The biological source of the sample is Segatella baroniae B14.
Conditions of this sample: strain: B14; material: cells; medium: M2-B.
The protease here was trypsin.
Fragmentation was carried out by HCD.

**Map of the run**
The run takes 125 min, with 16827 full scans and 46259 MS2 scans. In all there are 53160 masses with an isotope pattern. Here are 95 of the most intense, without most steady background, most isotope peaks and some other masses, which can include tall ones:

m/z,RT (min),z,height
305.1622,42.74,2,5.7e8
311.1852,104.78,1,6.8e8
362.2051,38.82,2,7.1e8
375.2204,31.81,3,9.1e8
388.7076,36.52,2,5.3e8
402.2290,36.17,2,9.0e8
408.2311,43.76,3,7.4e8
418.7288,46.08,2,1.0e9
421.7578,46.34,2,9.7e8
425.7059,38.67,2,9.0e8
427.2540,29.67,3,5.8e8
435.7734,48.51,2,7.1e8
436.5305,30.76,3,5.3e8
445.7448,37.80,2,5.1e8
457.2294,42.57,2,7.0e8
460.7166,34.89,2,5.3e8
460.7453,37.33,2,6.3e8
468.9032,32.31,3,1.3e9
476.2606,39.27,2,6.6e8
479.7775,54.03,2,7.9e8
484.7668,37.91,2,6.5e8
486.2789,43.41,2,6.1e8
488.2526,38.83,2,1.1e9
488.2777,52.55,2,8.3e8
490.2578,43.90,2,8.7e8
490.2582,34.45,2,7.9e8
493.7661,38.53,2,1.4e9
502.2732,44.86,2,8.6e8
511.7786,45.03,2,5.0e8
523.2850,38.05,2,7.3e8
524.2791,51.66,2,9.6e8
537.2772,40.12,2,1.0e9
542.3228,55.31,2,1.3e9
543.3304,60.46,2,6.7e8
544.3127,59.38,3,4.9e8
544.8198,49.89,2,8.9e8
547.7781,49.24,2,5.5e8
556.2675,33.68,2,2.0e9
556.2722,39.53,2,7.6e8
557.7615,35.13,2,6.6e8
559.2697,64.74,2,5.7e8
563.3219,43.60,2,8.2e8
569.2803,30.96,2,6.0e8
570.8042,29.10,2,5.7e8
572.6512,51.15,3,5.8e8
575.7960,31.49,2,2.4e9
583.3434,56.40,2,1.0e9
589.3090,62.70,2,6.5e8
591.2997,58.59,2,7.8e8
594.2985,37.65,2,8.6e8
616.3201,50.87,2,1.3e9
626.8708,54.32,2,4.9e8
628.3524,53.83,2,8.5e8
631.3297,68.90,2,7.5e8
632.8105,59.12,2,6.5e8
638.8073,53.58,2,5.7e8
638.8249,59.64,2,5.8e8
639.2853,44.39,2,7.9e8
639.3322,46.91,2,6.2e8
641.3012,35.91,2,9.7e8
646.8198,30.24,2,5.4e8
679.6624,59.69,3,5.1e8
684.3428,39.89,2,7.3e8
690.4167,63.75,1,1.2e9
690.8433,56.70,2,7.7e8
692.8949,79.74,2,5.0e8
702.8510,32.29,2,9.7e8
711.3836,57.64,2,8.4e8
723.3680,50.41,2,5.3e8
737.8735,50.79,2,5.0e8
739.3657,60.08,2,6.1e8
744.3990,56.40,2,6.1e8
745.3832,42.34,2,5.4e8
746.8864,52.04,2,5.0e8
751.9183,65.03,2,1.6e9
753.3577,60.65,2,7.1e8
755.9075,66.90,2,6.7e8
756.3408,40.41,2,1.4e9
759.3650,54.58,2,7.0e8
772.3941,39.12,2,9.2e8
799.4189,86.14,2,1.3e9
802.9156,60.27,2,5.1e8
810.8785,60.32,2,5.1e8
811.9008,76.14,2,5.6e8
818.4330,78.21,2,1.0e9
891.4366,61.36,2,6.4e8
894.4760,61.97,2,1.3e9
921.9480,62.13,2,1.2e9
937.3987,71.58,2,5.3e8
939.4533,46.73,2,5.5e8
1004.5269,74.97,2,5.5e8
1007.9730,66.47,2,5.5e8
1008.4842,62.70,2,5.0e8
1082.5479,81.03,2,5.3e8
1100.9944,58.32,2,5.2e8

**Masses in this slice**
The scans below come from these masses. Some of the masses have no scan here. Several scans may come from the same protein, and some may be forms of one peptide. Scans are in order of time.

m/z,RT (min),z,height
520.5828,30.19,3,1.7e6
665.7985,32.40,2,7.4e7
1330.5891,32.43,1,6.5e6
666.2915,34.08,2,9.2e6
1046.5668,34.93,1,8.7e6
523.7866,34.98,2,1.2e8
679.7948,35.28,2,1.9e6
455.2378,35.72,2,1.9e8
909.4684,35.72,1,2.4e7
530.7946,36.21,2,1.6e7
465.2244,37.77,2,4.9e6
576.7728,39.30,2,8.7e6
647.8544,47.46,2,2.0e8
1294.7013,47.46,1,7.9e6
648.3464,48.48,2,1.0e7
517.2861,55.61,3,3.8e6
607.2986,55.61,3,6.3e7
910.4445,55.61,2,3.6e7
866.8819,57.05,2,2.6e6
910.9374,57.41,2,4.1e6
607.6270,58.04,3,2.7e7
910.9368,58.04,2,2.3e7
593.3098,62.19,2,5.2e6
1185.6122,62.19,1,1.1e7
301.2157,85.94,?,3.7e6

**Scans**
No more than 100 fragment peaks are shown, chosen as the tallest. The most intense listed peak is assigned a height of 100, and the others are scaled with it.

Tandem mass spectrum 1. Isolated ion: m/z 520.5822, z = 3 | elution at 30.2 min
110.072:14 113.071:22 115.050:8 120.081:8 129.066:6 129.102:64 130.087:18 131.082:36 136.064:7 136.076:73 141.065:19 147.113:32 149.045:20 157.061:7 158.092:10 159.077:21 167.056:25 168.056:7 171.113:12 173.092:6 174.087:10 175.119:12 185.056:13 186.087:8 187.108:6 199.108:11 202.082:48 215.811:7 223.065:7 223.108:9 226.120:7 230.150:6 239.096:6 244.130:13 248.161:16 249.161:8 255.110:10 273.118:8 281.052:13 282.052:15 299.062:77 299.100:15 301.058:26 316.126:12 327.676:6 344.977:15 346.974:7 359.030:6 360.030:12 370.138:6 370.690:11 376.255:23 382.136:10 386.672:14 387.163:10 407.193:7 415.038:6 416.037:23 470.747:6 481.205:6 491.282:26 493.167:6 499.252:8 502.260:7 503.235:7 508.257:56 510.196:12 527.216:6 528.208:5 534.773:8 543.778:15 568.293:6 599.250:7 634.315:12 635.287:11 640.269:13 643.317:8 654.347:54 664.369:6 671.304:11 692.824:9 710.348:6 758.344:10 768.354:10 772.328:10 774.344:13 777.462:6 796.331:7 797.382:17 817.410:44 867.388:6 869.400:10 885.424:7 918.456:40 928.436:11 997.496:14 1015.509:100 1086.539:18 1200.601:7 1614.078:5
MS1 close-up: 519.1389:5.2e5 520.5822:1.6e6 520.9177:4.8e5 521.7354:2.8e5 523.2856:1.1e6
Best candidate: GTNSNAPTYYDKTK [very strong]
Source protein: Putative lipoprotein (PBR_1847, D8DUU4, Segatella baroniae)
What each peak is: y(1)-H2O 129.10, y(1)-NH3 130.09, a(2) 131.08, imm Y 136.08, b(2)-H2O 141.07, y(1) 147.11, internal NA-CO 158.09, b(2) 159.08, internal PT-CO 171.11, internal NS-CO 174.09, internal NA 186.09, internal PT 199.11, internal NS 202.08, y(2)-H2O 230.15, internal DK 244.13, y(2) 248.16, b(3)-H2O 255.11, b(3) 273.12, internal NSN 316.13, y(5)^2 327.68, y(3) 376.26, internal NSNA 387.16, internal YDK 407.19, y(4) 491.28, y(8)-H2O^2 499.25, y(8)^2 508.26, b(6)-H2O 527.22, b(6)-NH3 528.21, y(9)-H2O^2 534.77, y(9)^2 543.78, y(5) 654.35, y(12)-NH3^2 692.82, internal PTYYDK 768.35, y(6) 817.41, y(7) 918.46, y(8)-H2O 997.50, y(8) 1015.51, y(9) 1086.54, y(10) 1200.60

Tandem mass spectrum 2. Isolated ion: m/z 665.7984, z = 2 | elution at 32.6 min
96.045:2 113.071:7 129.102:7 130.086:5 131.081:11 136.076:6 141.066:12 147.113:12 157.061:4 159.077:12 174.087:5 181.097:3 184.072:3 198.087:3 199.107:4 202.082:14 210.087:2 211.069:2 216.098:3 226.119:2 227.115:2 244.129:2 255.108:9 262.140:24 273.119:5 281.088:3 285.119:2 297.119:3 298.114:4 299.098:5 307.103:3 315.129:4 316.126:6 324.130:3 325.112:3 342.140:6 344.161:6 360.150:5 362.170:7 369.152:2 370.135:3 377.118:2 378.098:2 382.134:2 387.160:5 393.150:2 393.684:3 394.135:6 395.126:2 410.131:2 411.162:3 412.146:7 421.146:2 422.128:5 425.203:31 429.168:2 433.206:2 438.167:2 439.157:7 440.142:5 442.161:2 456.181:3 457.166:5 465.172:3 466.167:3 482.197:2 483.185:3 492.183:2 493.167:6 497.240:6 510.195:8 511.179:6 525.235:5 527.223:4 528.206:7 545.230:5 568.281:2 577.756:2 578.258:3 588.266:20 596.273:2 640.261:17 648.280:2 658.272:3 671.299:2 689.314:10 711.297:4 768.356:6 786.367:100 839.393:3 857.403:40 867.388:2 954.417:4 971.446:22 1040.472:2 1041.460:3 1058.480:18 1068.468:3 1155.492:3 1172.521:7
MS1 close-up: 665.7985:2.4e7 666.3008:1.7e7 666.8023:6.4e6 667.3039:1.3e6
Against scan 1, the neutral mass is about 229.14 Da lighter. Shared peaks include scan 1's b(2), b(3) and y(1). Shifted by that mass: that scan's y(4) to 262.14 (y(2) here), y(5) to 425.20 (y(3) here), y(6) to 588.27 (y(4) here), y(7) to 689.31 (y(5) here), y(8) to 786.37 (y(6) here).
Best candidate: GTNSNAPTYYDK [very strong]
Source protein: Putative lipoprotein (PBR_1847, D8DUU4, Segatella baroniae)
What each peak is: y(1)-H2O 129.10, y(1)-NH3 130.09, a(2) 131.08, imm Y 136.08, b(2)-H2O 141.07, y(1) 147.11, b(2) 159.08, internal NS-CO 174.09, internal PT-H2O 181.10, internal NS-H2O 184.07, internal TN-H2O 198.09, internal PT 199.11, internal NS 202.08, internal TN 216.10, y(2)-H2O 244.13, b(3)-H2O 255.11, y(2) 262.14, b(3) 273.12, internal NSN-H2O 298.11, internal NSN 316.13, b(4)-H2O 342.14, internal PTY-H2O 344.16, b(4) 360.15, internal PTY 362.17, internal NSNA 387.16, y(6)^2 393.68, y(3) 425.20, internal APTY 433.21, internal YYD 442.16, b(5)-H2O 456.18, b(5)-NH3 457.17, internal PTYY 525.24, b(6)-H2O 527.22, b(6)-NH3 528.21, b(6) 545.23, y(10)-H2O^2 577.76, y(10)-H2O^2+i 578.26, y(4) 588.27, internal PTYYD 640.26, y(5)-H2O 671.30, y(5) 689.31, y(6)-H2O 768.36, y(6) 786.37, y(7)-H2O 839.39, y(7) 857.40, y(8)-NH3 954.42, y(8) 971.45, y(9)-H2O 1040.47, y(9)-NH3 1041.46, y(9) 1058.48, y(10)-NH3 1155.49, y(10) 1172.52

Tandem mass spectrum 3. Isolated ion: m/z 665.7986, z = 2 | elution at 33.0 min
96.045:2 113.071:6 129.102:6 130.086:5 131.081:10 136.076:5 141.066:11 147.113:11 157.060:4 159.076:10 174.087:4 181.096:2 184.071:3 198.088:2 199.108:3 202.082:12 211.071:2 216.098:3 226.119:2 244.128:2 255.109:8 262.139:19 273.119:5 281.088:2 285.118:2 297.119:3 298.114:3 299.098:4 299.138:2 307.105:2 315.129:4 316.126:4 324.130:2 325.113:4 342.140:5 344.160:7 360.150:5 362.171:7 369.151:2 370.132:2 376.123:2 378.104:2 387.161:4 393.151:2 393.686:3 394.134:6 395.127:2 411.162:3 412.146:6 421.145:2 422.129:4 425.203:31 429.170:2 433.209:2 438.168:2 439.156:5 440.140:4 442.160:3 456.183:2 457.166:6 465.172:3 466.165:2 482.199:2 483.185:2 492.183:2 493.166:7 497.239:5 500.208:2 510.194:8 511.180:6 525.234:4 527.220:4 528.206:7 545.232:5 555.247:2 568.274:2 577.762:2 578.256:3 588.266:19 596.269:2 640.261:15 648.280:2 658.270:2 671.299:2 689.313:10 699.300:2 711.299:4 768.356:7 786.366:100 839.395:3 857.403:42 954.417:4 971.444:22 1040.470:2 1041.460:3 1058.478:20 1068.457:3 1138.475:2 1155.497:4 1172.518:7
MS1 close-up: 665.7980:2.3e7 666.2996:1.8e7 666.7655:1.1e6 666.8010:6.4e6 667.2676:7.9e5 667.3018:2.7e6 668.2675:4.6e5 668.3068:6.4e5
Same precursor as scan 2 and at about the same time. Recurring here: scan 2's y(4), y(5), y(6), y(6)^2, y(7), y(8), y(9) and y(10).
Best candidate: GTNSNAPTYYDK [very strong]
Source protein: Putative lipoprotein (PBR_1847, D8DUU4, Segatella baroniae)
What each peak is: y(1)-H2O 129.10, y(1)-NH3 130.09, a(2) 131.08, imm Y 136.08, b(2)-H2O 141.07, y(1) 147.11, b(2) 159.08, internal NS-CO 174.09, internal PT-H2O 181.10, internal NS-H2O 184.07, internal TN-H2O 198.09, internal PT 199.11, internal NS 202.08, internal TN 216.10, y(2)-H2O 244.13, b(3)-H2O 255.11, y(2) 262.14, b(3) 273.12, internal NSN-H2O 298.11, internal NSN 316.13, b(4)-H2O 342.14, internal PTY-H2O 344.16, b(4) 360.15, internal PTY 362.17, internal NSNA 387.16, y(6)^2 393.69, y(3) 425.20, internal APTY 433.21, internal YYD 442.16, b(5)-H2O 456.18, b(5)-NH3 457.17, internal PTYY 525.23, b(6)-H2O 527.22, b(6)-NH3 528.21, b(6) 545.23, y(10)-H2O^2 577.76, y(10)-NH3^2 578.26, y(4) 588.27, internal PTYYD 640.26, y(5)-H2O 671.30, y(5) 689.31, y(6)-H2O 768.36, y(6) 786.37, y(7)-H2O 839.40, y(7) 857.40, y(8)-NH3 954.42, y(8) 971.44, y(9)-H2O 1040.47, y(9)-NH3 1041.46, y(9) 1058.48, y(10)-NH3 1155.50, y(10) 1172.52

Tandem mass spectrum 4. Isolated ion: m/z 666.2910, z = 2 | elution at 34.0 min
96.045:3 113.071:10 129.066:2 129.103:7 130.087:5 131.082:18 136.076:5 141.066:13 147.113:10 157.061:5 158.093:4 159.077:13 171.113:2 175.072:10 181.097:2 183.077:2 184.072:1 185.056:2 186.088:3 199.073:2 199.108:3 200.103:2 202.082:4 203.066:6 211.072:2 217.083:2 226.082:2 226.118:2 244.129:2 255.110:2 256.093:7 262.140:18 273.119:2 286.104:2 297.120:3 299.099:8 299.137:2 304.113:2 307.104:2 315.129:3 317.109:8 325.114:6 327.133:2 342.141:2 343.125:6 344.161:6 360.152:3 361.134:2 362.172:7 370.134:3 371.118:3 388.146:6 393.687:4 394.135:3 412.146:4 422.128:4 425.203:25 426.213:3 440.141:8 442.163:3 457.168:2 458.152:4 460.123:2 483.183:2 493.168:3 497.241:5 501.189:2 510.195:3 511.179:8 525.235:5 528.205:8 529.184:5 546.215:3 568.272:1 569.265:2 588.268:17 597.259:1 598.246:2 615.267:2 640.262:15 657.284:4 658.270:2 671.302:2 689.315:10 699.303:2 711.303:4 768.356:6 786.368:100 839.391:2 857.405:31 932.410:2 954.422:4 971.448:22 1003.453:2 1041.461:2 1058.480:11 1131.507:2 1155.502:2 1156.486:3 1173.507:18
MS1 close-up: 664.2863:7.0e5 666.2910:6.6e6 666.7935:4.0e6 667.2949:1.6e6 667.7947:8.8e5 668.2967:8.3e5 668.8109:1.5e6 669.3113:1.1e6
Relative to scan 3, the neutral mass is about 0.98 Da heavier. Recurring here: that scan's y(3), y(4), y(5), y(6), y(6)^2, y(7), y(8) and y(9). Moved by the same mass: that scan's b(4) to 361.13, b(6) to 546.22, y(10) to 1173.51.
Best candidate: GTN[Deamidated]SNAPTYYDK [strong]
Source protein: Putative lipoprotein (PBR_1847, D8DUU4, Segatella baroniae)
What each peak is: y(1)-H2O 129.10, y(1)-NH3 130.09, a(2) 131.08, imm Y 136.08, b(2)-H2O 141.07, y(1) 147.11, internal NA-CO 158.09, b(2) 159.08, internal PT-CO 171.11, internal N[Deamidated]S-CO 175.07, internal PT-H2O 181.10, internal SN-H2O 184.07, internal N[Deamidated]S-H2O 185.06, internal NA 186.09, internal TN[Deamidated]-H2O 199.07, internal PT 199.11, internal SN 202.08, internal N[Deamidated]S 203.07, internal TN[Deamidated] 217.08, y(2)-H2O 244.13, internal SNA-H2O 255.11, b(3)-H2O 256.09, y(2) 262.14, internal SNA 273.12, internal TN[Deamidated]S-H2O 286.10, internal N[Deamidated]SN-H2O 299.10, internal YY-CO 299.14, internal TN[Deamidated]S 304.11, internal N[Deamidated]SN 317.11, internal YY 327.13, b(4)-H2O 343.13, internal PTY-H2O 344.16, b(4) 361.13, internal PTY 362.17, internal N[Deamidated]SNA 388.15, y(6)^2 393.69, y(3) 425.20, internal YYD 442.16, b(5)-H2O 457.17, b(5)-NH3 458.15, internal PTYY 525.24, b(6)-H2O 528.21, b(6)-NH3 529.18, b(6) 546.22, y(4) 588.27, internal PTYYD 640.26, p-H2O^2 657.28, y(5)-H2O 671.30, y(5) 689.32, y(6)-H2O 768.36, y(6) 786.37, y(7)-H2O 839.39, y(7) 857.41, y(8)-NH3 954.42, y(8) 971.45, y(9)-NH3 1041.46, y(9) 1058.48, y(10)-H2O 1155.50, y(10)-NH3 1156.49, y(10) 1173.51

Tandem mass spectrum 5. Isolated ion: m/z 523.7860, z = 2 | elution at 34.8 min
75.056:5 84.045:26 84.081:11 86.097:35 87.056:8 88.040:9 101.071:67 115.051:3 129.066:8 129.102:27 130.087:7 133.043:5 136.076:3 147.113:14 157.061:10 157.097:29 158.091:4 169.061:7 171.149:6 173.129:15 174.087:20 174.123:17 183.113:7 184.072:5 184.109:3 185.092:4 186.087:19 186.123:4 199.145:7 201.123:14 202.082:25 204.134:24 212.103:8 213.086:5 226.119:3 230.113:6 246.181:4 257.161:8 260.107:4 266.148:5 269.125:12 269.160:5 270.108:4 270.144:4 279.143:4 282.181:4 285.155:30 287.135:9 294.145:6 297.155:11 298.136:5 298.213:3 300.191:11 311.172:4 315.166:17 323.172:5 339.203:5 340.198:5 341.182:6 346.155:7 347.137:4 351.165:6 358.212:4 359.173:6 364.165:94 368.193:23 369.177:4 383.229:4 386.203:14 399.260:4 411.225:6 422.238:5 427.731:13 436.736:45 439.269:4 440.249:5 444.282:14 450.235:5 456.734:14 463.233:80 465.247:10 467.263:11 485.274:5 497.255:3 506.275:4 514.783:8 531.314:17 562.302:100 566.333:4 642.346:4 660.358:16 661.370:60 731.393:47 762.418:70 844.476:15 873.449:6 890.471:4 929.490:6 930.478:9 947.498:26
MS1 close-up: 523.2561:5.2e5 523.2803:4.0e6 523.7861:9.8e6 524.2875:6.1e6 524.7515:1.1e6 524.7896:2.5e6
Best candidate: VGQTVVVC[Carbamidomethyl]GK [very strong]
Source protein: Putative lipoprotein (PBR_1847, D8DUU4, Segatella baroniae)
What each peak is: imm Q-NH3 84.05, imm K-NH3 84.08, imm Q 101.07, a(2) 129.10, y(1)-NH3 130.09, imm C(cam) 133.04, y(1) 147.11, b(2) 157.10, internal GQ-CO 158.09, internal VV-CO 171.15, internal TV-CO 173.13, internal TV-H2O 183.11, internal GQ 186.09, y(2)-H2O 186.12, internal VV 199.15, internal TV 201.12, y(2) 204.13, internal QT-H2O 212.10, internal QT 230.11, a(3) 257.16, internal VC[Carbamidomethyl] 260.11, internal GQT-H2O 269.13, internal TVV-H2O 282.18, b(3) 285.16, internal GQT 287.14, internal VVV 298.21, internal TVV 300.19, y(3)-H2O 346.16, y(3)-NH3 347.14, internal VVC[Carbamidomethyl] 359.17, y(3) 364.17, b(4)-H2O 368.19, b(4)-NH3 369.18, b(4) 386.20, internal TVVV 399.26, y(8)-H2O^2 436.74, y(4) 463.23, y(9)-H2O^2 465.25, b(5)-H2O 467.26, b(5) 485.27, p-H2O^2 514.78, y(5) 562.30, b(6)-H2O 566.33, y(6) 661.37, y(7) 762.42, y(8)-NH3 873.45, y(8) 890.47, y(9)-H2O 929.49, y(9)-NH3 930.48, y(9) 947.50

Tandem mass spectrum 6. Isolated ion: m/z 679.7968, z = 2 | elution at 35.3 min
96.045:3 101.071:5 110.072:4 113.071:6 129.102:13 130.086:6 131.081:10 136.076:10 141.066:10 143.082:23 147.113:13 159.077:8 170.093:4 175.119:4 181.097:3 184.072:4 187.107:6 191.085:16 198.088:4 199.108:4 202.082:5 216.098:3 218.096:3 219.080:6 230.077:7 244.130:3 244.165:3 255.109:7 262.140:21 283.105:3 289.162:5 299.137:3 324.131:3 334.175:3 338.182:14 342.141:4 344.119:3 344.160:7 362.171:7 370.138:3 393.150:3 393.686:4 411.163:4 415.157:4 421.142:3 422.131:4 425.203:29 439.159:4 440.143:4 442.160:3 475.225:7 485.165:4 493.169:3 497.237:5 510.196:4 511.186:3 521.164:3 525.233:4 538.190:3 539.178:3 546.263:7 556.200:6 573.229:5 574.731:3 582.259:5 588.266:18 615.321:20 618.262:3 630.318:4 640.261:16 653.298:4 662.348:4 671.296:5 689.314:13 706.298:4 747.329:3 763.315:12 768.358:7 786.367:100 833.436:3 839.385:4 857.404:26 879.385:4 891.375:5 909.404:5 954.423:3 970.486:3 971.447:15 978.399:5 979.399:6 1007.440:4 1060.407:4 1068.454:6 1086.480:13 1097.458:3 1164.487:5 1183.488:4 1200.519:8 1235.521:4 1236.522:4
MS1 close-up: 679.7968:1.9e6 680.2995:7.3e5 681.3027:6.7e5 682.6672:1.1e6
Against scan 3, this peptide measures about 28.00 Da heavier. The peaks in common include that scan's y(2), y(3), y(4), y(5), y(6), y(6)^2, y(7) and y(8). Shifted by that mass: that scan's b(6) to 573.23, y(9) to 1086.48, y(10) to 1200.52.
Best candidate: GTNS[Formyl]NAPTYYDK [strong]
Source protein: Putative lipoprotein (PBR_1847, D8DUU4, Segatella baroniae)
What each peak is: y(1)-H2O 129.10, y(1)-NH3 130.09, a(2) 131.08, imm Y 136.08, b(2)-H2O 141.07, y(1) 147.11, b(2) 159.08, internal PT-H2O 181.10, internal TN-H2O 198.09, internal PT 199.11, internal NS[Formyl]-CO 202.08, internal TN 216.10, internal NS[Formyl] 230.08, y(2)-H2O 244.13, b(3)-H2O 255.11, y(2) 262.14, internal NS[Formyl]N 344.12, internal PTY-H2O 344.16, internal PTY 362.17, b(4)-H2O 370.14, y(6)^2 393.69, internal NS[Formyl]NA 415.16, y(3) 425.20, internal YYD 442.16, b(5)-NH3 485.17, internal PTYY 525.23, b(6)-NH3 556.20, b(6) 573.23, y(4) 588.27, internal PTYYD 640.26, y(5) 689.31, y(6)-H2O 768.36, y(6) 786.37, y(7) 857.40, y(8)-NH3 954.42, y(8) 971.45, y(9)-H2O 1068.45, y(9) 1086.48, b(10) 1097.46, y(10)-NH3 1183.49, y(10) 1200.52

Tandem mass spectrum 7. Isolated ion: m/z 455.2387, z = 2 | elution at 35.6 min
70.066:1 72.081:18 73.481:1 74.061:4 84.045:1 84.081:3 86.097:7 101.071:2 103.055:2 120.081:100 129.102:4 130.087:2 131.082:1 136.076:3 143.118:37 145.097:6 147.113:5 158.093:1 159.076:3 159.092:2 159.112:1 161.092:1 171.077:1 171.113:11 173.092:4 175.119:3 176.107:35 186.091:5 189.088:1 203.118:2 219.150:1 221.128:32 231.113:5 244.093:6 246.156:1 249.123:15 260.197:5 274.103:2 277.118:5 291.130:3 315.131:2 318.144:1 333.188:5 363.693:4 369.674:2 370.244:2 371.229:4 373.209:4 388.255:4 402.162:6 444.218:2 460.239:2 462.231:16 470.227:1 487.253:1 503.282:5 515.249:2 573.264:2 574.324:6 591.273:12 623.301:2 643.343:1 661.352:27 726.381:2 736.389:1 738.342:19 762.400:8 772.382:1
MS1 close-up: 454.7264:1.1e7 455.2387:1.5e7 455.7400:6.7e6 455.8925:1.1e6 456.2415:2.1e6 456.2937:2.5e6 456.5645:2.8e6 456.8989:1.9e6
Best candidate: FTSADQLK [very strong]
Source protein: Putative lipoprotein (PBR_1847, D8DUU4, Segatella baroniae)
What each peak is: imm T 74.06, imm Q-NH3 84.05, imm K-NH3 84.08, imm L/I 86.10, imm Q 101.07, imm F 120.08, y(1)-H2O 129.10, y(1)-NH3 130.09, internal SA-CO 131.08, y(1) 147.11, internal SA 159.08, internal TS-CO 161.09, internal TS-H2O 171.08, internal TS 189.09, a(2) 221.13, b(2)-H2O 231.11, internal DQ 244.09, b(2) 249.12, y(2) 260.20, internal SAD 274.10, internal ADQ 315.13, b(3)-H2O 318.14, y(3)-H2O 370.24, y(3)-NH3 371.23, y(3) 388.26, internal SADQ 402.16, y(4) 503.28, y(5) 574.32, y(6)-H2O 643.34, y(6) 661.35, y(7) 762.40
Likely interfering peptide: TAIYSPEK (2+), giving b(2) 173.09, y(3) 373.21, y(4) 460.24, y(5) 623.30, y(6) 736.39

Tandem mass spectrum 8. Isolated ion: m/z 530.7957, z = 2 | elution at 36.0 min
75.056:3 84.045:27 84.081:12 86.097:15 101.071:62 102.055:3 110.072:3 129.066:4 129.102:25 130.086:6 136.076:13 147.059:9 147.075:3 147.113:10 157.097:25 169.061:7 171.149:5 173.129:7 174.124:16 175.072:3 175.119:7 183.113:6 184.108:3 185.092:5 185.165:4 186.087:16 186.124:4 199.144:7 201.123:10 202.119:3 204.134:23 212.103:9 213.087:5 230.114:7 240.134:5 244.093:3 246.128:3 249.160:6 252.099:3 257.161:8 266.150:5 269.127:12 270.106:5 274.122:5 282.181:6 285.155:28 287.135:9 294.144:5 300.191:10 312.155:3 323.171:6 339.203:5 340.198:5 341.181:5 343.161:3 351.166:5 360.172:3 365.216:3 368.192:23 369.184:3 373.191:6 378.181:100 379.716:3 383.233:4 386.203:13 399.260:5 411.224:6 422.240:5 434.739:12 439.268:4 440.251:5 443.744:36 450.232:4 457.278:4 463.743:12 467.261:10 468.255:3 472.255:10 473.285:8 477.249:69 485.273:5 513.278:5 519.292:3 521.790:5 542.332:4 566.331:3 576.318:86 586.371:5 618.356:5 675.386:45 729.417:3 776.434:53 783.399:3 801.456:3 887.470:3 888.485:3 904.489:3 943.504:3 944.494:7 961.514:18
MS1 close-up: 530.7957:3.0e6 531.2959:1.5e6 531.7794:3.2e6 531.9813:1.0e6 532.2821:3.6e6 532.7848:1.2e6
Against scan 5, this peptide measures about 14.02 Da heavier. Recurring here: that scan's b(2), b(3), b(4), b(5), y(1) and y(2). Shifted by that mass: that scan's y(3) to 378.18, y(4) to 477.25, y(5) to 576.32, y(6) to 675.39, y(7) to 776.43.
Best candidate: VGQTVVVC[Propionamide]GK [strong]
Source protein: Putative lipoprotein (PBR_1847, D8DUU4, Segatella baroniae)
What each peak is: imm Q-NH3 84.05, imm K-NH3 84.08, imm Q 101.07, a(2) 129.10, y(1)-NH3 130.09, y(1) 147.11, b(2) 157.10, internal VV-CO 171.15, internal TV-CO 173.13, internal TV-H2O 183.11, internal GQ 186.09, y(2)-H2O 186.12, internal VV 199.14, internal TV 201.12, internal QT-CO 202.12, y(2) 204.13, internal QT-H2O 212.10, internal QT 230.11, internal VC[Propionamide]-CO 246.13, a(3) 257.16, internal GQT-H2O 269.13, internal VC[Propionamide] 274.12, internal TVV-H2O 282.18, b(3) 285.16, internal GQT 287.14, internal TVV 300.19, y(3)-H2O 360.17, b(4)-H2O 368.19, internal VVC[Propionamide] 373.19, y(3) 378.18, y(7)-H2O^2 379.72, b(4) 386.20, internal TVVV 399.26, y(8)-H2O^2 443.74, a(5) 457.28, b(5)-H2O 467.26, y(9)-H2O^2 472.26, y(4) 477.25, b(5) 485.27, p-H2O^2 521.79, b(6)-H2O 566.33, y(5) 576.32, y(6) 675.39, y(7) 776.43, y(8)-NH3 887.47, y(8) 904.49, y(9)-H2O 943.50, y(9)-NH3 944.49, y(9) 961.51

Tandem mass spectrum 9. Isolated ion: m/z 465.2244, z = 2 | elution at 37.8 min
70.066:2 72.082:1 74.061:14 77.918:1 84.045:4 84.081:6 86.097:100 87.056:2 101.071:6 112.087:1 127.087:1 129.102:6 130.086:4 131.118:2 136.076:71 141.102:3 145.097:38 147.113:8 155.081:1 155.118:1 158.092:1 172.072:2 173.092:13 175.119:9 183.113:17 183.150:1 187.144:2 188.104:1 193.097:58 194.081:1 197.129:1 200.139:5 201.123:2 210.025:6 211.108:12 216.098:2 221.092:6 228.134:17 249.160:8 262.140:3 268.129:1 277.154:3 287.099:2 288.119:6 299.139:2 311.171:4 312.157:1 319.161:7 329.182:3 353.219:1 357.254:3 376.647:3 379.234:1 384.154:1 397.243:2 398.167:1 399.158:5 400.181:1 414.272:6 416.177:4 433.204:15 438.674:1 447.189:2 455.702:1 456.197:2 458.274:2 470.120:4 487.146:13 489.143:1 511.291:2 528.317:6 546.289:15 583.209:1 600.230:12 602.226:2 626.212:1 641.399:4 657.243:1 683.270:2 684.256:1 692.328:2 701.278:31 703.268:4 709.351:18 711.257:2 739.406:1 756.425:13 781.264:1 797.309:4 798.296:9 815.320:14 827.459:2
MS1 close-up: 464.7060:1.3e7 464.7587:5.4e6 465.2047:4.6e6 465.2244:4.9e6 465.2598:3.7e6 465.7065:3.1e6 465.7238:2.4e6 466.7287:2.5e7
Best candidate: GYYLNGDK [strong]
Source protein: Putative lipoprotein (PBR_1847, D8DUU4, Segatella baroniae)
What each peak is: imm K-NH3 84.08, imm L/I 86.10, imm N 87.06, y(1)-H2O 129.10, y(1)-NH3 130.09, imm Y 136.08, y(1) 147.11, internal NG 172.07, a(2) 193.10, internal LN-CO 200.14, b(2) 221.09, internal LN 228.13, internal YL-CO 249.16, y(2) 262.14, internal YL 277.15, internal NGD 287.10, y(3) 319.16, b(3) 384.15, internal LNGD 400.18, y(4)-NH3 416.18, y(4) 433.20, y(5) 546.29, y(6)-NH3 692.33, y(6) 709.35

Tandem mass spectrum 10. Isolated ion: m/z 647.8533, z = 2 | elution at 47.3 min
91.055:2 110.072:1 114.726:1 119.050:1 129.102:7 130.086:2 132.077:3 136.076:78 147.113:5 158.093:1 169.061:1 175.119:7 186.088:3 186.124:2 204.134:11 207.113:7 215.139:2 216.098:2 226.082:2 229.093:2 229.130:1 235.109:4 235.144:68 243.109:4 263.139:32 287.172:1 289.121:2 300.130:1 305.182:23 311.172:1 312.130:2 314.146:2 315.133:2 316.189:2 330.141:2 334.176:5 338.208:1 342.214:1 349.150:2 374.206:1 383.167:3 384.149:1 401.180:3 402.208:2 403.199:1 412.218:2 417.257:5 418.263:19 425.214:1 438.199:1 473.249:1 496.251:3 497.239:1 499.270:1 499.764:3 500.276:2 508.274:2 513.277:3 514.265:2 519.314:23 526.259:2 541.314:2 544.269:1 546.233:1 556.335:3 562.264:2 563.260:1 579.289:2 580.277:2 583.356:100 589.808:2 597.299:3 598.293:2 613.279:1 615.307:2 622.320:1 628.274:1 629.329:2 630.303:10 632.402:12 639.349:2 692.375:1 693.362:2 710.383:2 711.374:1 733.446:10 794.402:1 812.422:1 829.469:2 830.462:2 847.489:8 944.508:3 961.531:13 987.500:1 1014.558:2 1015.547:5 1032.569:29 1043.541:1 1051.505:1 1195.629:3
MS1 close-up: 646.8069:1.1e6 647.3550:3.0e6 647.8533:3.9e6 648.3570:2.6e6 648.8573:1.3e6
Best candidate: VYANNTITITGK [very strong]
Source protein: Putative lipoprotein (PBR_1847, D8DUU4, Segatella baroniae)
What each peak is: y(1)-H2O 129.10, y(1)-NH3 130.09, imm Y 136.08, y(1) 147.11, internal AN-CO 158.09, internal AN 186.09, y(2)-H2O 186.12, y(2) 204.13, internal YA-CO 207.11, internal TI 215.14, internal NT 216.10, internal NN 229.09, internal YA 235.11, a(2) 235.14, b(2) 263.14, y(3)-H2O 287.17, internal ANN 300.13, y(3) 305.18, internal NNT-H2O 312.13, internal TIT 316.19, internal NNT 330.14, b(3) 334.18, internal YAN 349.15, internal ANNT 401.18, y(4) 418.26, y(10)-NH3^2 508.27, y(5) 519.31, b(5) 562.26, y(11)-NH3^2 589.81, y(6) 632.40, y(7) 733.45, y(8)-NH3 830.46, y(8) 847.49, y(9)-NH3 944.51, y(9) 961.53, y(10)-H2O 1014.56, y(10)-NH3 1015.55, y(10) 1032.57, y(11) 1195.63

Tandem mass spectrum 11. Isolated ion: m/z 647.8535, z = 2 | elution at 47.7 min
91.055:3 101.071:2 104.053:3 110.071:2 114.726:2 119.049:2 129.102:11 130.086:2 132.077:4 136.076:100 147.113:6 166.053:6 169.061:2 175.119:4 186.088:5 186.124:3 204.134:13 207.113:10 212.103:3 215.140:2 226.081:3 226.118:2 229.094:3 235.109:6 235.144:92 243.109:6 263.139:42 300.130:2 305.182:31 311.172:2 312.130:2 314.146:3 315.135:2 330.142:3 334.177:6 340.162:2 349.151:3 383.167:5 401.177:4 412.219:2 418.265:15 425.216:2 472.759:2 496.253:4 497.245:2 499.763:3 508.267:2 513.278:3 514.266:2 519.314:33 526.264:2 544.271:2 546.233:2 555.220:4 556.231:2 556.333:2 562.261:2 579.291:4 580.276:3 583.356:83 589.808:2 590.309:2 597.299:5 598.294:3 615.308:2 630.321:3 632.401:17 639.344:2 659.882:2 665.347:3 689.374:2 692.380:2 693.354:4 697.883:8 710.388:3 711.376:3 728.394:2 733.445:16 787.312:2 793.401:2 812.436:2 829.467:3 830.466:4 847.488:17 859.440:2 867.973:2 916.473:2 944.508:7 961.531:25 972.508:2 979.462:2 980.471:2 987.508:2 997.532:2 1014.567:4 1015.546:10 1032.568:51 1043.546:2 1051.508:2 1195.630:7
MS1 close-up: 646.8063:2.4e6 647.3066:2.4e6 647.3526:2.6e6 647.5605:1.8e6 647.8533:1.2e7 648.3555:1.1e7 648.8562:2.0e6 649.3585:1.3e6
The same precursor as scan 10 and at about the same time. Recurring here: that scan's y(4), y(5), y(6), y(7), y(8), y(9), y(10) and y(11).
Best candidate: VYANNTITITGK [very strong]
Source protein: Putative lipoprotein (PBR_1847, D8DUU4, Segatella baroniae)
What each peak is: y(1)-H2O 129.10, y(1)-NH3 130.09, imm Y 136.08, y(1) 147.11, internal AN 186.09, y(2)-H2O 186.12, y(2) 204.13, internal YA-CO 207.11, internal TI 215.14, internal NN 229.09, internal YA 235.11, a(2) 235.14, b(2) 263.14, internal ANN 300.13, y(3) 305.18, internal NNT-H2O 312.13, internal NNT 330.14, b(3) 334.18, internal YAN 349.15, internal ANNT 401.18, y(4) 418.27, y(9)-NH3^2 472.76, y(5) 519.31, b(5) 562.26, y(11)-NH3^2 589.81, y(11)-NH3^2+i 590.31, y(6) 632.40, p-NH3^2 639.34, y(7) 733.45, y(8)-NH3 830.47, y(8) 847.49, y(9)-NH3 944.51, y(9) 961.53, b(9)-H2O 972.51, y(10)-H2O 1014.57, y(10)-NH3 1015.55, y(10) 1032.57, y(11) 1195.63

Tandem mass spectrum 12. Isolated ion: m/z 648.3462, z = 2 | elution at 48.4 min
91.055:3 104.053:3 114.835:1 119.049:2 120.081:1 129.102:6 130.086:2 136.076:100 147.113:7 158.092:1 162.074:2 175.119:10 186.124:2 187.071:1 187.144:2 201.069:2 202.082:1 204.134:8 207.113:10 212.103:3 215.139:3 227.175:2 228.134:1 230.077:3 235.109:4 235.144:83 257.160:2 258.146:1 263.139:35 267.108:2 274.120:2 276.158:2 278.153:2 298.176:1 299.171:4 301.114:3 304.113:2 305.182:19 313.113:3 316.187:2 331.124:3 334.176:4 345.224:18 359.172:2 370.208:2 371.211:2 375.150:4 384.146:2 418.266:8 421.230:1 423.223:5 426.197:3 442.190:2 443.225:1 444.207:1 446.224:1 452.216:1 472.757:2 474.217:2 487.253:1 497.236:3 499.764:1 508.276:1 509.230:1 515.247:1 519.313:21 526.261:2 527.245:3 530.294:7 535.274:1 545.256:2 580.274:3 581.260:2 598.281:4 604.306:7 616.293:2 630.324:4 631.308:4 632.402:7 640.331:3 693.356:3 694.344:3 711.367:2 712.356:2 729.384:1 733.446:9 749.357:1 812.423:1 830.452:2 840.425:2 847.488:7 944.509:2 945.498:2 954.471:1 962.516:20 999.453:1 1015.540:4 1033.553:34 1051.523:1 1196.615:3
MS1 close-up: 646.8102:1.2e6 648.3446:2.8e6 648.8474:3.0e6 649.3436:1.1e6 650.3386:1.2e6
Against scan 11, the neutral mass is about 0.99 Da heavier. Recurring here: that scan's y(1), y(2), y(3), y(4), y(5), y(6), y(7) and y(8). Moved by the same mass: scan 11's y(9) to 962.52, y(10) to 1033.55, y(11) to 1196.62.
Best candidate: VYAN[Deamidated]NTITITGK [very strong]
Source protein: Putative lipoprotein (PBR_1847, D8DUU4, Segatella baroniae)
What each peak is: y(1)-H2O 129.10, y(1)-NH3 130.09, imm Y 136.08, y(1) 147.11, y(2)-H2O 186.12, internal AN[Deamidated] 187.07, internal TI-CO 187.14, internal N[Deamidated]N-CO 202.08, y(2) 204.13, internal YA-CO 207.11, internal TI 215.14, internal N[Deamidated]N 230.08, internal YA 235.11, a(2) 235.14, b(2) 263.14, internal TIT-H2O 298.18, internal AN[Deamidated]N 301.11, y(3) 305.18, internal N[Deamidated]NT-H2O 313.11, internal TIT 316.19, internal N[Deamidated]NT 331.12, b(3) 334.18, y(4) 418.27, internal N[Deamidated]NTI 444.21, y(9)-H2O^2 472.76, y(10)-H2O^2 508.28, y(5) 519.31, y(6) 632.40, y(7) 733.45, y(8) 847.49, y(9)-H2O 944.51, y(9) 962.52, y(10)-H2O 1015.54, y(10) 1033.55, y(11) 1196.62

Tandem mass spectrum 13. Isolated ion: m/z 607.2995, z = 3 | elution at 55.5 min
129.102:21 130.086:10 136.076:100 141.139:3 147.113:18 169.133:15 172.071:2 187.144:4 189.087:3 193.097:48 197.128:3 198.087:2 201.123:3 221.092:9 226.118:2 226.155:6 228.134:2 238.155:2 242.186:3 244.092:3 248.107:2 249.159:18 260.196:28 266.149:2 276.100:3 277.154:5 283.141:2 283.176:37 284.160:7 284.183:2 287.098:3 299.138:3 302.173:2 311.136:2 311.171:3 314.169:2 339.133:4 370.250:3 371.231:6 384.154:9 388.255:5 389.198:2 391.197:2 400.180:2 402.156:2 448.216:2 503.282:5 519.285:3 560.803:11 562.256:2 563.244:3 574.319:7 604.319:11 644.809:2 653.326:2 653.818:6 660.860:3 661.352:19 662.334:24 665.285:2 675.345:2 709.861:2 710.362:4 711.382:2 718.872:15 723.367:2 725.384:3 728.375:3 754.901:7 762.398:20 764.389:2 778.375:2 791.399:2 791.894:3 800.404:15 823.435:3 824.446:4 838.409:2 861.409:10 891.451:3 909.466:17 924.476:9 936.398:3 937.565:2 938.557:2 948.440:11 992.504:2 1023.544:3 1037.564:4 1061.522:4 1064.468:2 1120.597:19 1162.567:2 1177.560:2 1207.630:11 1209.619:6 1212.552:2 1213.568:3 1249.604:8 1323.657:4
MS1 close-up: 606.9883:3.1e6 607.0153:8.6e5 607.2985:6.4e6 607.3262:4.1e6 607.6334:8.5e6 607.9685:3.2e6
Compared with scan 9, the neutral mass is about 890.44 Da heavier. Shared peaks include scan 9's b(2), b(3) and y(1). Moved by the same mass: scan 9's y(3) to 1209.62 (y(11) here), y(4) to 1323.66 (y(12) here).
Best candidate: GYYLNGDKFTSADQLK [very strong]
Source protein: Putative lipoprotein (PBR_1847, D8DUU4, Segatella baroniae)
What each peak is: y(1)-H2O 129.10, y(1)-NH3 130.09, imm Y 136.08, y(1) 147.11, internal NG 172.07, internal TS 189.09, a(2) 193.10, b(2) 221.09, internal LN 228.13, y(2)-H2O 242.19, internal DQ 244.09, internal YL-CO 249.16, y(2) 260.20, internal YL 277.15, internal NGD 287.10, y(3)-NH3 371.23, b(3) 384.15, y(3) 388.26, internal YLN 391.20, internal LNGD 400.18, internal YLNG 448.22, y(4) 503.28, y(9)^2 519.29, y(5) 574.32, y(12)-H2O^2 653.33, y(12)-NH3^2 653.82, y(6) 661.35, y(12)^2 662.33, y(13)-H2O^2 709.86, y(13)-NH3^2 710.36, y(13)^2 718.87, y(7) 762.40, y(14)-H2O^2 791.40, y(14)-NH3^2 791.89, y(14)^2 800.40, y(8)-H2O 891.45, y(8) 909.47, y(9) 1037.56, y(11) 1209.62, y(12) 1323.66

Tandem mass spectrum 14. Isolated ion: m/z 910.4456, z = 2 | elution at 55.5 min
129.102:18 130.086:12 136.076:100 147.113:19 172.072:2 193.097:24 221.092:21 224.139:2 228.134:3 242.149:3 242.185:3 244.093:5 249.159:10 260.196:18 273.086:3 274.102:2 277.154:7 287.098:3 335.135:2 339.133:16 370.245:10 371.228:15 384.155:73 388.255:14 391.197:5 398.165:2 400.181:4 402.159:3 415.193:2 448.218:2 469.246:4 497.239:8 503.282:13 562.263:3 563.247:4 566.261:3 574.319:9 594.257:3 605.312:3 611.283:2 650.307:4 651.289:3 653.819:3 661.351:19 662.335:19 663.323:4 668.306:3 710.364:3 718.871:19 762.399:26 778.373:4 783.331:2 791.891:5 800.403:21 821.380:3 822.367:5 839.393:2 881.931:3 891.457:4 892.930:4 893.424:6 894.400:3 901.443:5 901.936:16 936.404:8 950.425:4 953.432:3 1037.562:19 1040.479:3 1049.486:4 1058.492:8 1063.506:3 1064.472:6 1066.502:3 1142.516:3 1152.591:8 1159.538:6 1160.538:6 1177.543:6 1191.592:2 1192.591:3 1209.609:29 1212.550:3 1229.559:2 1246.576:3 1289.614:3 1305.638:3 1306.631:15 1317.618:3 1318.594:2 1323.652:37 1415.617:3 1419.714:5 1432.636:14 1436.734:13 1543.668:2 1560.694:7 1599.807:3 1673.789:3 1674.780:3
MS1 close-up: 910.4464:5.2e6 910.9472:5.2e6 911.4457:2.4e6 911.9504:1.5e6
Same neutral mass as scan 13, in a different charge state and at about the same time. The peaks in common include scan 13's y(6), y(7), y(9), y(11), y(12), y(12)^2, y(13)^2 and y(14)^2.
Best candidate: GYYLNGDKFTSADQLK [very strong]
Source protein: Putative lipoprotein (PBR_1847, D8DUU4, Segatella baroniae)
What each peak is: y(1)-H2O 129.10, y(1)-NH3 130.09, imm Y 136.08, y(1) 147.11, internal NG 172.07, a(2) 193.10, b(2) 221.09, internal LN 228.13, internal QL 242.15, y(2)-H2O 242.19, internal DQ 244.09, internal YL-CO 249.16, y(2) 260.20, internal SAD 274.10, internal YL 277.15, internal NGD 287.10, y(3)-H2O 370.25, y(3)-NH3 371.23, b(3) 384.16, y(3) 388.26, internal YLN 391.20, internal LNGD 400.18, internal SADQ 402.16, internal NGDK 415.19, internal YLNG 448.22, a(4) 469.25, b(4) 497.24, y(4) 503.28, y(5) 574.32, b(5)-NH3 594.26, y(11)^2 605.31, b(5) 611.28, b(12)-H2O^2 650.31, y(12)-NH3^2 653.82, y(6) 661.35, y(12)^2 662.34, b(6) 668.31, y(13)-NH3^2 710.36, y(13)^2 718.87, y(7) 762.40, b(7) 783.33, y(14)-NH3^2 791.89, y(14)^2 800.40, y(15)^2 881.93, y(8)-H2O 891.46, b(8)-NH3 894.40, p-H2O^2 901.44, p-NH3^2 901.94, y(9) 1037.56, b(9)-H2O 1040.48, b(9) 1058.49, b(10)-NH3 1142.52, y(10) 1152.59, b(10) 1159.54, b(10)+i 1160.54, y(11)-H2O 1191.59, y(11)-NH3 1192.59, y(11) 1209.61, b(11) 1246.58, a(12) 1289.61, y(12)-H2O 1305.64, y(12)-NH3 1306.63, b(12) 1317.62, y(12) 1323.65, b(13)-NH3 1415.62, y(13)-NH3 1419.71, b(13) 1432.64, y(13) 1436.73, b(14)-NH3 1543.67, b(14) 1560.69, y(14) 1599.81, b(15) 1673.79, b(15)+i 1674.78

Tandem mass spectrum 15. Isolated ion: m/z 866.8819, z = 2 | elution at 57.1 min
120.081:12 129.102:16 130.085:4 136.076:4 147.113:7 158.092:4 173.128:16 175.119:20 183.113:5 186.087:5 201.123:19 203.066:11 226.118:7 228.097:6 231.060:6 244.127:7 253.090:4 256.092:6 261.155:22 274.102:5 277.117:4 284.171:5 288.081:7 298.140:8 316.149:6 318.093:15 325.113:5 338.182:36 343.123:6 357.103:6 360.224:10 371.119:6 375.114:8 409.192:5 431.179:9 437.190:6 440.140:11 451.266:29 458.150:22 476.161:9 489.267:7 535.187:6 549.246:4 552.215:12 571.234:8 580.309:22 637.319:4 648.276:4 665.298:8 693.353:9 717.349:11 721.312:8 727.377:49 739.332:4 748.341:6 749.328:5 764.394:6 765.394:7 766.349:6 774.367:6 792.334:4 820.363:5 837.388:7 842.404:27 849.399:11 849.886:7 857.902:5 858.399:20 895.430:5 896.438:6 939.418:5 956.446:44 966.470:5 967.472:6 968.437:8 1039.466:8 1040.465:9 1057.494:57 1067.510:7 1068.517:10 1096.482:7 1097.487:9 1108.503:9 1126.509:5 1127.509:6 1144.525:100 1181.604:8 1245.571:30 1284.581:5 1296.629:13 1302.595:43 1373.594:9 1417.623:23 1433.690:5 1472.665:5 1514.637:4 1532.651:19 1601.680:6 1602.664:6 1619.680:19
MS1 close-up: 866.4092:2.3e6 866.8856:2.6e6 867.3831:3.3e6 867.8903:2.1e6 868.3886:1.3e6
Best candidate: ISDDGTSTNDFEIYR [very strong]
Source protein: Putative lipoprotein (PBR_1847, D8DUU4, Segatella baroniae)
What each peak is: imm F 120.08, imm Y 136.08, y(1)-NH3 158.09, a(2) 173.13, y(1) 175.12, b(2)-H2O 183.11, b(2) 201.12, internal SD 203.07, internal DD 231.06, internal DGT-H2O 256.09, internal DGT 274.10, internal FE 277.12, internal DDG 288.08, b(3)-H2O 298.14, b(3) 316.15, internal SDD 318.09, y(2) 338.18, internal SDDG 375.11, b(4) 431.18, y(3) 451.27, b(6)-H2O 571.23, y(4) 580.31, y(5) 727.38, y(6) 842.40, y(7)-NH3 939.42, y(7) 956.45, y(8)-NH3 1040.47, y(8) 1057.49, y(9)-H2O 1126.51, y(9)-NH3 1127.51, y(9) 1144.53, y(10) 1245.57, y(11)-H2O 1284.58, y(11) 1302.60, y(12) 1417.62, y(13)-H2O 1514.64, y(13) 1532.65, y(14)-H2O 1601.68, y(14)-NH3 1602.66, y(14) 1619.68

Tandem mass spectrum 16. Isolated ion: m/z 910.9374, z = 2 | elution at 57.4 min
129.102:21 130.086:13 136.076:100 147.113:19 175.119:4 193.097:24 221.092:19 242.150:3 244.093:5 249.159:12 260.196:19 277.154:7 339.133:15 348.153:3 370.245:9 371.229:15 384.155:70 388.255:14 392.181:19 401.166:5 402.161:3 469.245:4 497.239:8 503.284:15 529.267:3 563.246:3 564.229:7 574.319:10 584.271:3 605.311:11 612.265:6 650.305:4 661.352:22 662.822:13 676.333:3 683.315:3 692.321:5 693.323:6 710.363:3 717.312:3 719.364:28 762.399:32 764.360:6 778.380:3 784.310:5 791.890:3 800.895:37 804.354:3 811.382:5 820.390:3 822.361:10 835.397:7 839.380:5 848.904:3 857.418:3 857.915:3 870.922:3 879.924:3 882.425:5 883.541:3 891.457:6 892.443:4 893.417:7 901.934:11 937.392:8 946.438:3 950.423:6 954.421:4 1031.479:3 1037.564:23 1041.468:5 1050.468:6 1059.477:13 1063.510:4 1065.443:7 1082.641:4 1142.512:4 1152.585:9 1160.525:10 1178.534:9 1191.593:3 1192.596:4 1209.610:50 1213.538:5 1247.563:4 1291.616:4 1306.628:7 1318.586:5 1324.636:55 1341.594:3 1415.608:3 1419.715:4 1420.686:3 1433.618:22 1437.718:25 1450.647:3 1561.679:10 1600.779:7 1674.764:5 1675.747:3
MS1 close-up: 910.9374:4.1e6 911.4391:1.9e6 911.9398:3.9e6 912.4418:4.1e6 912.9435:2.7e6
Against scan 13, the neutral mass is about 0.98 Da heavier. Recurring here: that scan's y(2), y(3), y(4), y(5), y(6), y(7), y(9) and y(11). Moved by the same mass, divided by the ion's charge: that scan's y(12) to 1324.64, y(12)^2 to 662.82, y(13)^2 to 719.36, y(14)^2 to 800.90.
Best candidate: GYYLN[Deamidated]GDKFTSADQLK [very strong]
Source protein: Putative lipoprotein (PBR_1847, D8DUU4, Segatella baroniae)
What each peak is: y(1)-H2O 129.10, y(1)-NH3 130.09, imm Y 136.08, y(1) 147.11, a(2) 193.10, b(2) 221.09, internal QL 242.15, internal DQ 244.09, internal YL-CO 249.16, y(2) 260.20, internal YL 277.15, y(3)-H2O 370.25, y(3)-NH3 371.23, b(3) 384.16, y(3) 388.26, internal YLN[Deamidated] 392.18, internal LN[Deamidated]GD 401.17, internal SADQ 402.16, a(4) 469.25, b(4) 497.24, y(4) 503.28, y(5) 574.32, a(5) 584.27, y(11)^2 605.31, b(5) 612.27, y(6) 661.35, y(12)^2 662.82, y(13)-H2O^2 710.36, b(13)^2 717.31, y(13)^2 719.36, y(7) 762.40, b(7) 784.31, y(14)-H2O^2 791.89, y(14)^2 800.90, y(15)^2 882.43, y(8)-H2O 891.46, y(8)-NH3 892.44, p-H2O^2 901.93, a(9) 1031.48, y(9) 1037.56, b(9)-H2O 1041.47, b(9) 1059.48, b(10)-H2O 1142.51, y(10) 1152.59, b(10) 1160.53, y(11)-H2O 1191.59, y(11)-H2O+i 1192.60, y(11) 1209.61, b(11) 1247.56, y(12)-H2O 1306.63, b(12) 1318.59, y(12) 1324.64, b(13)-H2O 1415.61, y(13)-H2O 1419.72, y(13)-NH3 1420.69, b(13) 1433.62, y(13) 1437.72, b(14) 1561.68, y(14) 1600.78, b(15) 1674.76

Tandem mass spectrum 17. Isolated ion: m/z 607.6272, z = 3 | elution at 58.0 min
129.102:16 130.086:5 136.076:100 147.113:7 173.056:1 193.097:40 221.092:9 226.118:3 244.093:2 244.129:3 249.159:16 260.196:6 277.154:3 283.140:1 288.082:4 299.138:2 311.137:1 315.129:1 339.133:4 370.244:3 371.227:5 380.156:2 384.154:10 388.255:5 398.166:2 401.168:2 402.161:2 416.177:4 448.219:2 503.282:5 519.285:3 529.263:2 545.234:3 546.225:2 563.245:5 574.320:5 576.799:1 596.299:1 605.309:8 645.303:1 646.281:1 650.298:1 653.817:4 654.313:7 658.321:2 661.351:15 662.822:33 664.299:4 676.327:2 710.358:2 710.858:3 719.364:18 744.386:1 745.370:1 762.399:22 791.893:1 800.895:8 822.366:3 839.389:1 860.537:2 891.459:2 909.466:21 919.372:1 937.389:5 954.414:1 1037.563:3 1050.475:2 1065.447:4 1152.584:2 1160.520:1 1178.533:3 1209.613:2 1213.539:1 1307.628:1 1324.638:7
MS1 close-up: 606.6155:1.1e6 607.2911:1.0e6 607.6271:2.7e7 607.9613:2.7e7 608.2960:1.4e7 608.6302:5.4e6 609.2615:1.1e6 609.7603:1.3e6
Same neutral mass as scan 16, at another charge. Shared peaks include scan 16's y(9), y(10), y(11), y(11)^2, y(12), y(12)^2, y(13)^2 and y(14)^2.
Best candidate: GYYLN[Deamidated]GDKFTSADQLK [very strong]
Source protein: Putative lipoprotein (PBR_1847, D8DUU4, Segatella baroniae)
What each peak is: y(1)-H2O 129.10, y(1)-NH3 130.09, imm Y 136.08, y(1) 147.11, internal N[Deamidated]G 173.06, a(2) 193.10, b(2) 221.09, internal DQ 244.09, internal DK 244.13, internal YL-CO 249.16, y(2) 260.20, internal YL 277.15, internal N[Deamidated]GD 288.08, internal ADQ 315.13, y(3)-H2O 370.24, y(3)-NH3 371.23, b(3) 384.15, y(3) 388.26, internal LN[Deamidated]GD 401.17, internal SADQ 402.16, internal N[Deamidated]GDK 416.18, internal GDKF 448.22, y(4) 503.28, y(9)^2 519.29, y(5) 574.32, y(10)^2 576.80, y(11)-H2O^2 596.30, y(11)^2 605.31, y(12)-H2O^2 653.82, y(12)-NH3^2 654.31, y(6) 661.35, y(12)^2 662.82, y(13)-H2O^2 710.36, y(13)-H2O^2+i 710.86, y(13)^2 719.36, y(7)-H2O 744.39, y(7)-NH3 745.37, y(7) 762.40, y(14)-H2O^2 791.89, y(14)^2 800.90, y(8)-H2O 891.46, y(8) 909.47, y(9) 1037.56, y(10) 1152.58, b(10) 1160.52, y(11) 1209.61, y(12) 1324.64

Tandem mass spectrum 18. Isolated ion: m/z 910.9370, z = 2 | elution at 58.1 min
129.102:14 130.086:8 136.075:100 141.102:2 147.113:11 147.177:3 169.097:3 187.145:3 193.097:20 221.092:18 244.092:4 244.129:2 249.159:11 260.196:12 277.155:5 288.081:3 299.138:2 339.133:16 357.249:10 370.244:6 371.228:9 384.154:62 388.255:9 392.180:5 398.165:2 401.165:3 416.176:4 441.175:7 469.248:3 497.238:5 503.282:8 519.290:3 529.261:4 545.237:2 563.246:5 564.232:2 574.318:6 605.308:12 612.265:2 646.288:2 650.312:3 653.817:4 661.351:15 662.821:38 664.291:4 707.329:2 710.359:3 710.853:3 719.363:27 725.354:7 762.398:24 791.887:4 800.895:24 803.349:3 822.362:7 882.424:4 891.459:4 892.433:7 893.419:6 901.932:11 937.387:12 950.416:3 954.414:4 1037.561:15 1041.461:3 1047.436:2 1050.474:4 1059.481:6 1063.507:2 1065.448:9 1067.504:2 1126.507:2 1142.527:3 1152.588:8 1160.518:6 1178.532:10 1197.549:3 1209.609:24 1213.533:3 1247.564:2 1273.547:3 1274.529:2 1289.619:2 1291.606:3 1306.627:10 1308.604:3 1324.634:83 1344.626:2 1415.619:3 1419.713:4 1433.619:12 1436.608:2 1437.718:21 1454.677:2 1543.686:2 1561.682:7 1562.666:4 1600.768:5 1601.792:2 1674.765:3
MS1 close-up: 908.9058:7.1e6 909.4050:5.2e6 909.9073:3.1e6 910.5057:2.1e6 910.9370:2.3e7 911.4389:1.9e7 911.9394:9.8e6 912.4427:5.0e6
The same neutral mass as scan 17, in a different charge state and at about the same time. Shared peaks include scan 17's y(9), y(10), y(11), y(11)^2, y(12), y(12)^2, y(13)^2 and y(14)^2.
Best candidate: GYYLN[Deamidated]GDKFTSADQLK [very strong]
Source protein: Putative lipoprotein (PBR_1847, D8DUU4, Segatella baroniae)
What each peak is: y(1)-H2O 129.10, y(1)-NH3 130.09, imm Y 136.08, y(1) 147.11, a(2) 193.10, b(2) 221.09, internal DQ 244.09, internal DK 244.13, internal YL-CO 249.16, y(2) 260.20, internal YL 277.16, internal N[Deamidated]GD 288.08, y(3)-H2O 370.24, y(3)-NH3 371.23, b(3) 384.15, y(3) 388.26, internal YLN[Deamidated] 392.18, internal LN[Deamidated]GD 401.17, internal N[Deamidated]GDK 416.18, b(4) 497.24, y(4) 503.28, y(5) 574.32, y(11)^2 605.31, b(5) 612.27, y(12)-H2O^2 653.82, y(6) 661.35, y(12)^2 662.82, y(13)-H2O^2 710.36, y(13)-NH3^2 710.85, y(13)^2 719.36, y(7) 762.40, y(14)-H2O^2 791.89, y(14)^2 800.90, y(15)^2 882.42, y(8)-H2O 891.46, y(8)-NH3 892.43, p-H2O^2 901.93, y(9) 1037.56, b(9)-H2O 1041.46, b(9) 1059.48, y(10) 1152.59, b(10) 1160.52, y(11) 1209.61, b(11) 1247.56, y(12)-H2O 1306.63, y(12) 1324.63, b(13)-H2O 1415.62, y(13)-H2O 1419.71, b(13) 1433.62, y(13) 1437.72, b(14) 1561.68, b(15) 1674.77

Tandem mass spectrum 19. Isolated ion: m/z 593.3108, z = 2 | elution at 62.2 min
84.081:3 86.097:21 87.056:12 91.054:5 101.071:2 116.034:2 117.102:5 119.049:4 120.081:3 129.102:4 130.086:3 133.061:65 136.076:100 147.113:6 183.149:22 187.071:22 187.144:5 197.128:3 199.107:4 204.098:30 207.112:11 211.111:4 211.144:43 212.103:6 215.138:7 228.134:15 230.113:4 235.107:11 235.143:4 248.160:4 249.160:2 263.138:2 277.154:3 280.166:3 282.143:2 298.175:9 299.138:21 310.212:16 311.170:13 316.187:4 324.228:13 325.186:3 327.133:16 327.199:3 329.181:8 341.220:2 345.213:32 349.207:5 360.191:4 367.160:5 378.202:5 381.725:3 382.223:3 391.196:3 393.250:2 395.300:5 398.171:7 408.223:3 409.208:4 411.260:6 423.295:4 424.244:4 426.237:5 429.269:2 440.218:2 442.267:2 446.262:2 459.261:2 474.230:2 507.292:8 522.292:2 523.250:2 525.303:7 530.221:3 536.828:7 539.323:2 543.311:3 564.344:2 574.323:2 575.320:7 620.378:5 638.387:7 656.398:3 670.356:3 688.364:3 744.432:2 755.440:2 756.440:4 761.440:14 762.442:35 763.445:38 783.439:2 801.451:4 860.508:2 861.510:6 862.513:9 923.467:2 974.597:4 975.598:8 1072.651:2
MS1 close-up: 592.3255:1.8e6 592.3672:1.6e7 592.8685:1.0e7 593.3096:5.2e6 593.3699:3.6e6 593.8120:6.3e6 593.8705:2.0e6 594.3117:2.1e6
Best candidate: VQTITIYYAN [very strong]
Source protein: Putative lipoprotein (PBR_1847, D8DUU4, Segatella baroniae)
What each peak is: imm L/I 86.10, imm N 87.06, imm Q 101.07, y(1)-NH3 116.03, y(1) 133.06, imm Y 136.08, y(2)-NH3 187.07, y(2) 204.10, b(2)-NH3 211.11, b(2) 228.13, internal TIT-H2O 298.18, b(3)-H2O 311.17, internal TIT 316.19, b(3) 329.18, internal TIY-H2O 360.19, y(3) 367.16, internal TIY 378.20, internal YYA 398.17, internal TITI 429.27, internal IYY 440.22, b(4) 442.27, b(5)-H2O 525.30, y(4) 530.22, b(5) 543.31, b(6)-H2O 638.39, b(6) 656.40, b(7)-H2O 801.45
Likely interfering peptide: LPLVPTTITTK (2+), giving y(1) 147.11, b(2) 211.14, y(2) 248.16, b(3) 324.23, y(3) 349.21, b(4) 423.30, y(7) 761.44, y(8) 860.51

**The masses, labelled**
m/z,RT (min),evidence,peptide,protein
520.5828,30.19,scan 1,GTNSNAPTYYDKTK,Putative lipoprotein (D8DUU4)
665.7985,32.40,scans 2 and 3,GTNSNAPTYYDK,Putative lipoprotein (D8DUU4)
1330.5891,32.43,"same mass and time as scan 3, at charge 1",GTNSNAPTYYDK,Putative lipoprotein (D8DUU4)
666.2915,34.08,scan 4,GTN[Deamidated]SNAPTYYDK,Putative lipoprotein (D8DUU4)
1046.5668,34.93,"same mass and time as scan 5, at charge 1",VGQTVVVC[Carbamidomethyl]GK,Putative lipoprotein (D8DUU4)
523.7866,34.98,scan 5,VGQTVVVC[Carbamidomethyl]GK,Putative lipoprotein (D8DUU4)
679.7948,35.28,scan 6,GTNS[Formyl]NAPTYYDK,Putative lipoprotein (D8DUU4)
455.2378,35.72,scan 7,FTSADQLK,Putative lipoprotein (D8DUU4)
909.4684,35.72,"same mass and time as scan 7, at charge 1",FTSADQLK,Putative lipoprotein (D8DUU4)
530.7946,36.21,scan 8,VGQTVVVC[Propionamide]GK,Putative lipoprotein (D8DUU4)
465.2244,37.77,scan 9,GYYLNGDK,Putative lipoprotein (D8DUU4)
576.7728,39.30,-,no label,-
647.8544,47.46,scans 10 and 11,VYANNTITITGK,Putative lipoprotein (D8DUU4)
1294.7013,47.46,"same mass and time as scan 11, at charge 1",VYANNTITITGK,Putative lipoprotein (D8DUU4)
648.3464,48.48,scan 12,VYAN[Deamidated]NTITITGK,Putative lipoprotein (D8DUU4)
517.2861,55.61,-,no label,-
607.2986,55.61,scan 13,GYYLNGDKFTSADQLK,Putative lipoprotein (D8DUU4)
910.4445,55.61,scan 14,GYYLNGDKFTSADQLK,Putative lipoprotein (D8DUU4)
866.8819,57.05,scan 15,ISDDGTSTNDFEIYR,Putative lipoprotein (D8DUU4)
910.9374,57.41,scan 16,GYYLN[Deamidated]GDKFTSADQLK,Putative lipoprotein (D8DUU4)
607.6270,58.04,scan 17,GYYLN[Deamidated]GDKFTSADQLK,Putative lipoprotein (D8DUU4)
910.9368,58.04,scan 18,GYYLN[Deamidated]GDKFTSADQLK,Putative lipoprotein (D8DUU4)
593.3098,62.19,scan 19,VQTITIYYAN,Putative lipoprotein (D8DUU4)
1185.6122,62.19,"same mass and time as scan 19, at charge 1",VQTITIYYAN,Putative lipoprotein (D8DUU4)
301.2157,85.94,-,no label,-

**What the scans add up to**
- Scans 1, 2, 3, 4, 5, 6, 7, 8, 9, 10, 11, 12, 13, 14, 15, 16, 17, 18 and 19: 9 peptides of Putative lipoprotein (PBR_1847, D8DUU4, Segatella baroniae). These scans cover residues 223-263, 353-366, 370-381 and 429-438 of its 438 residues.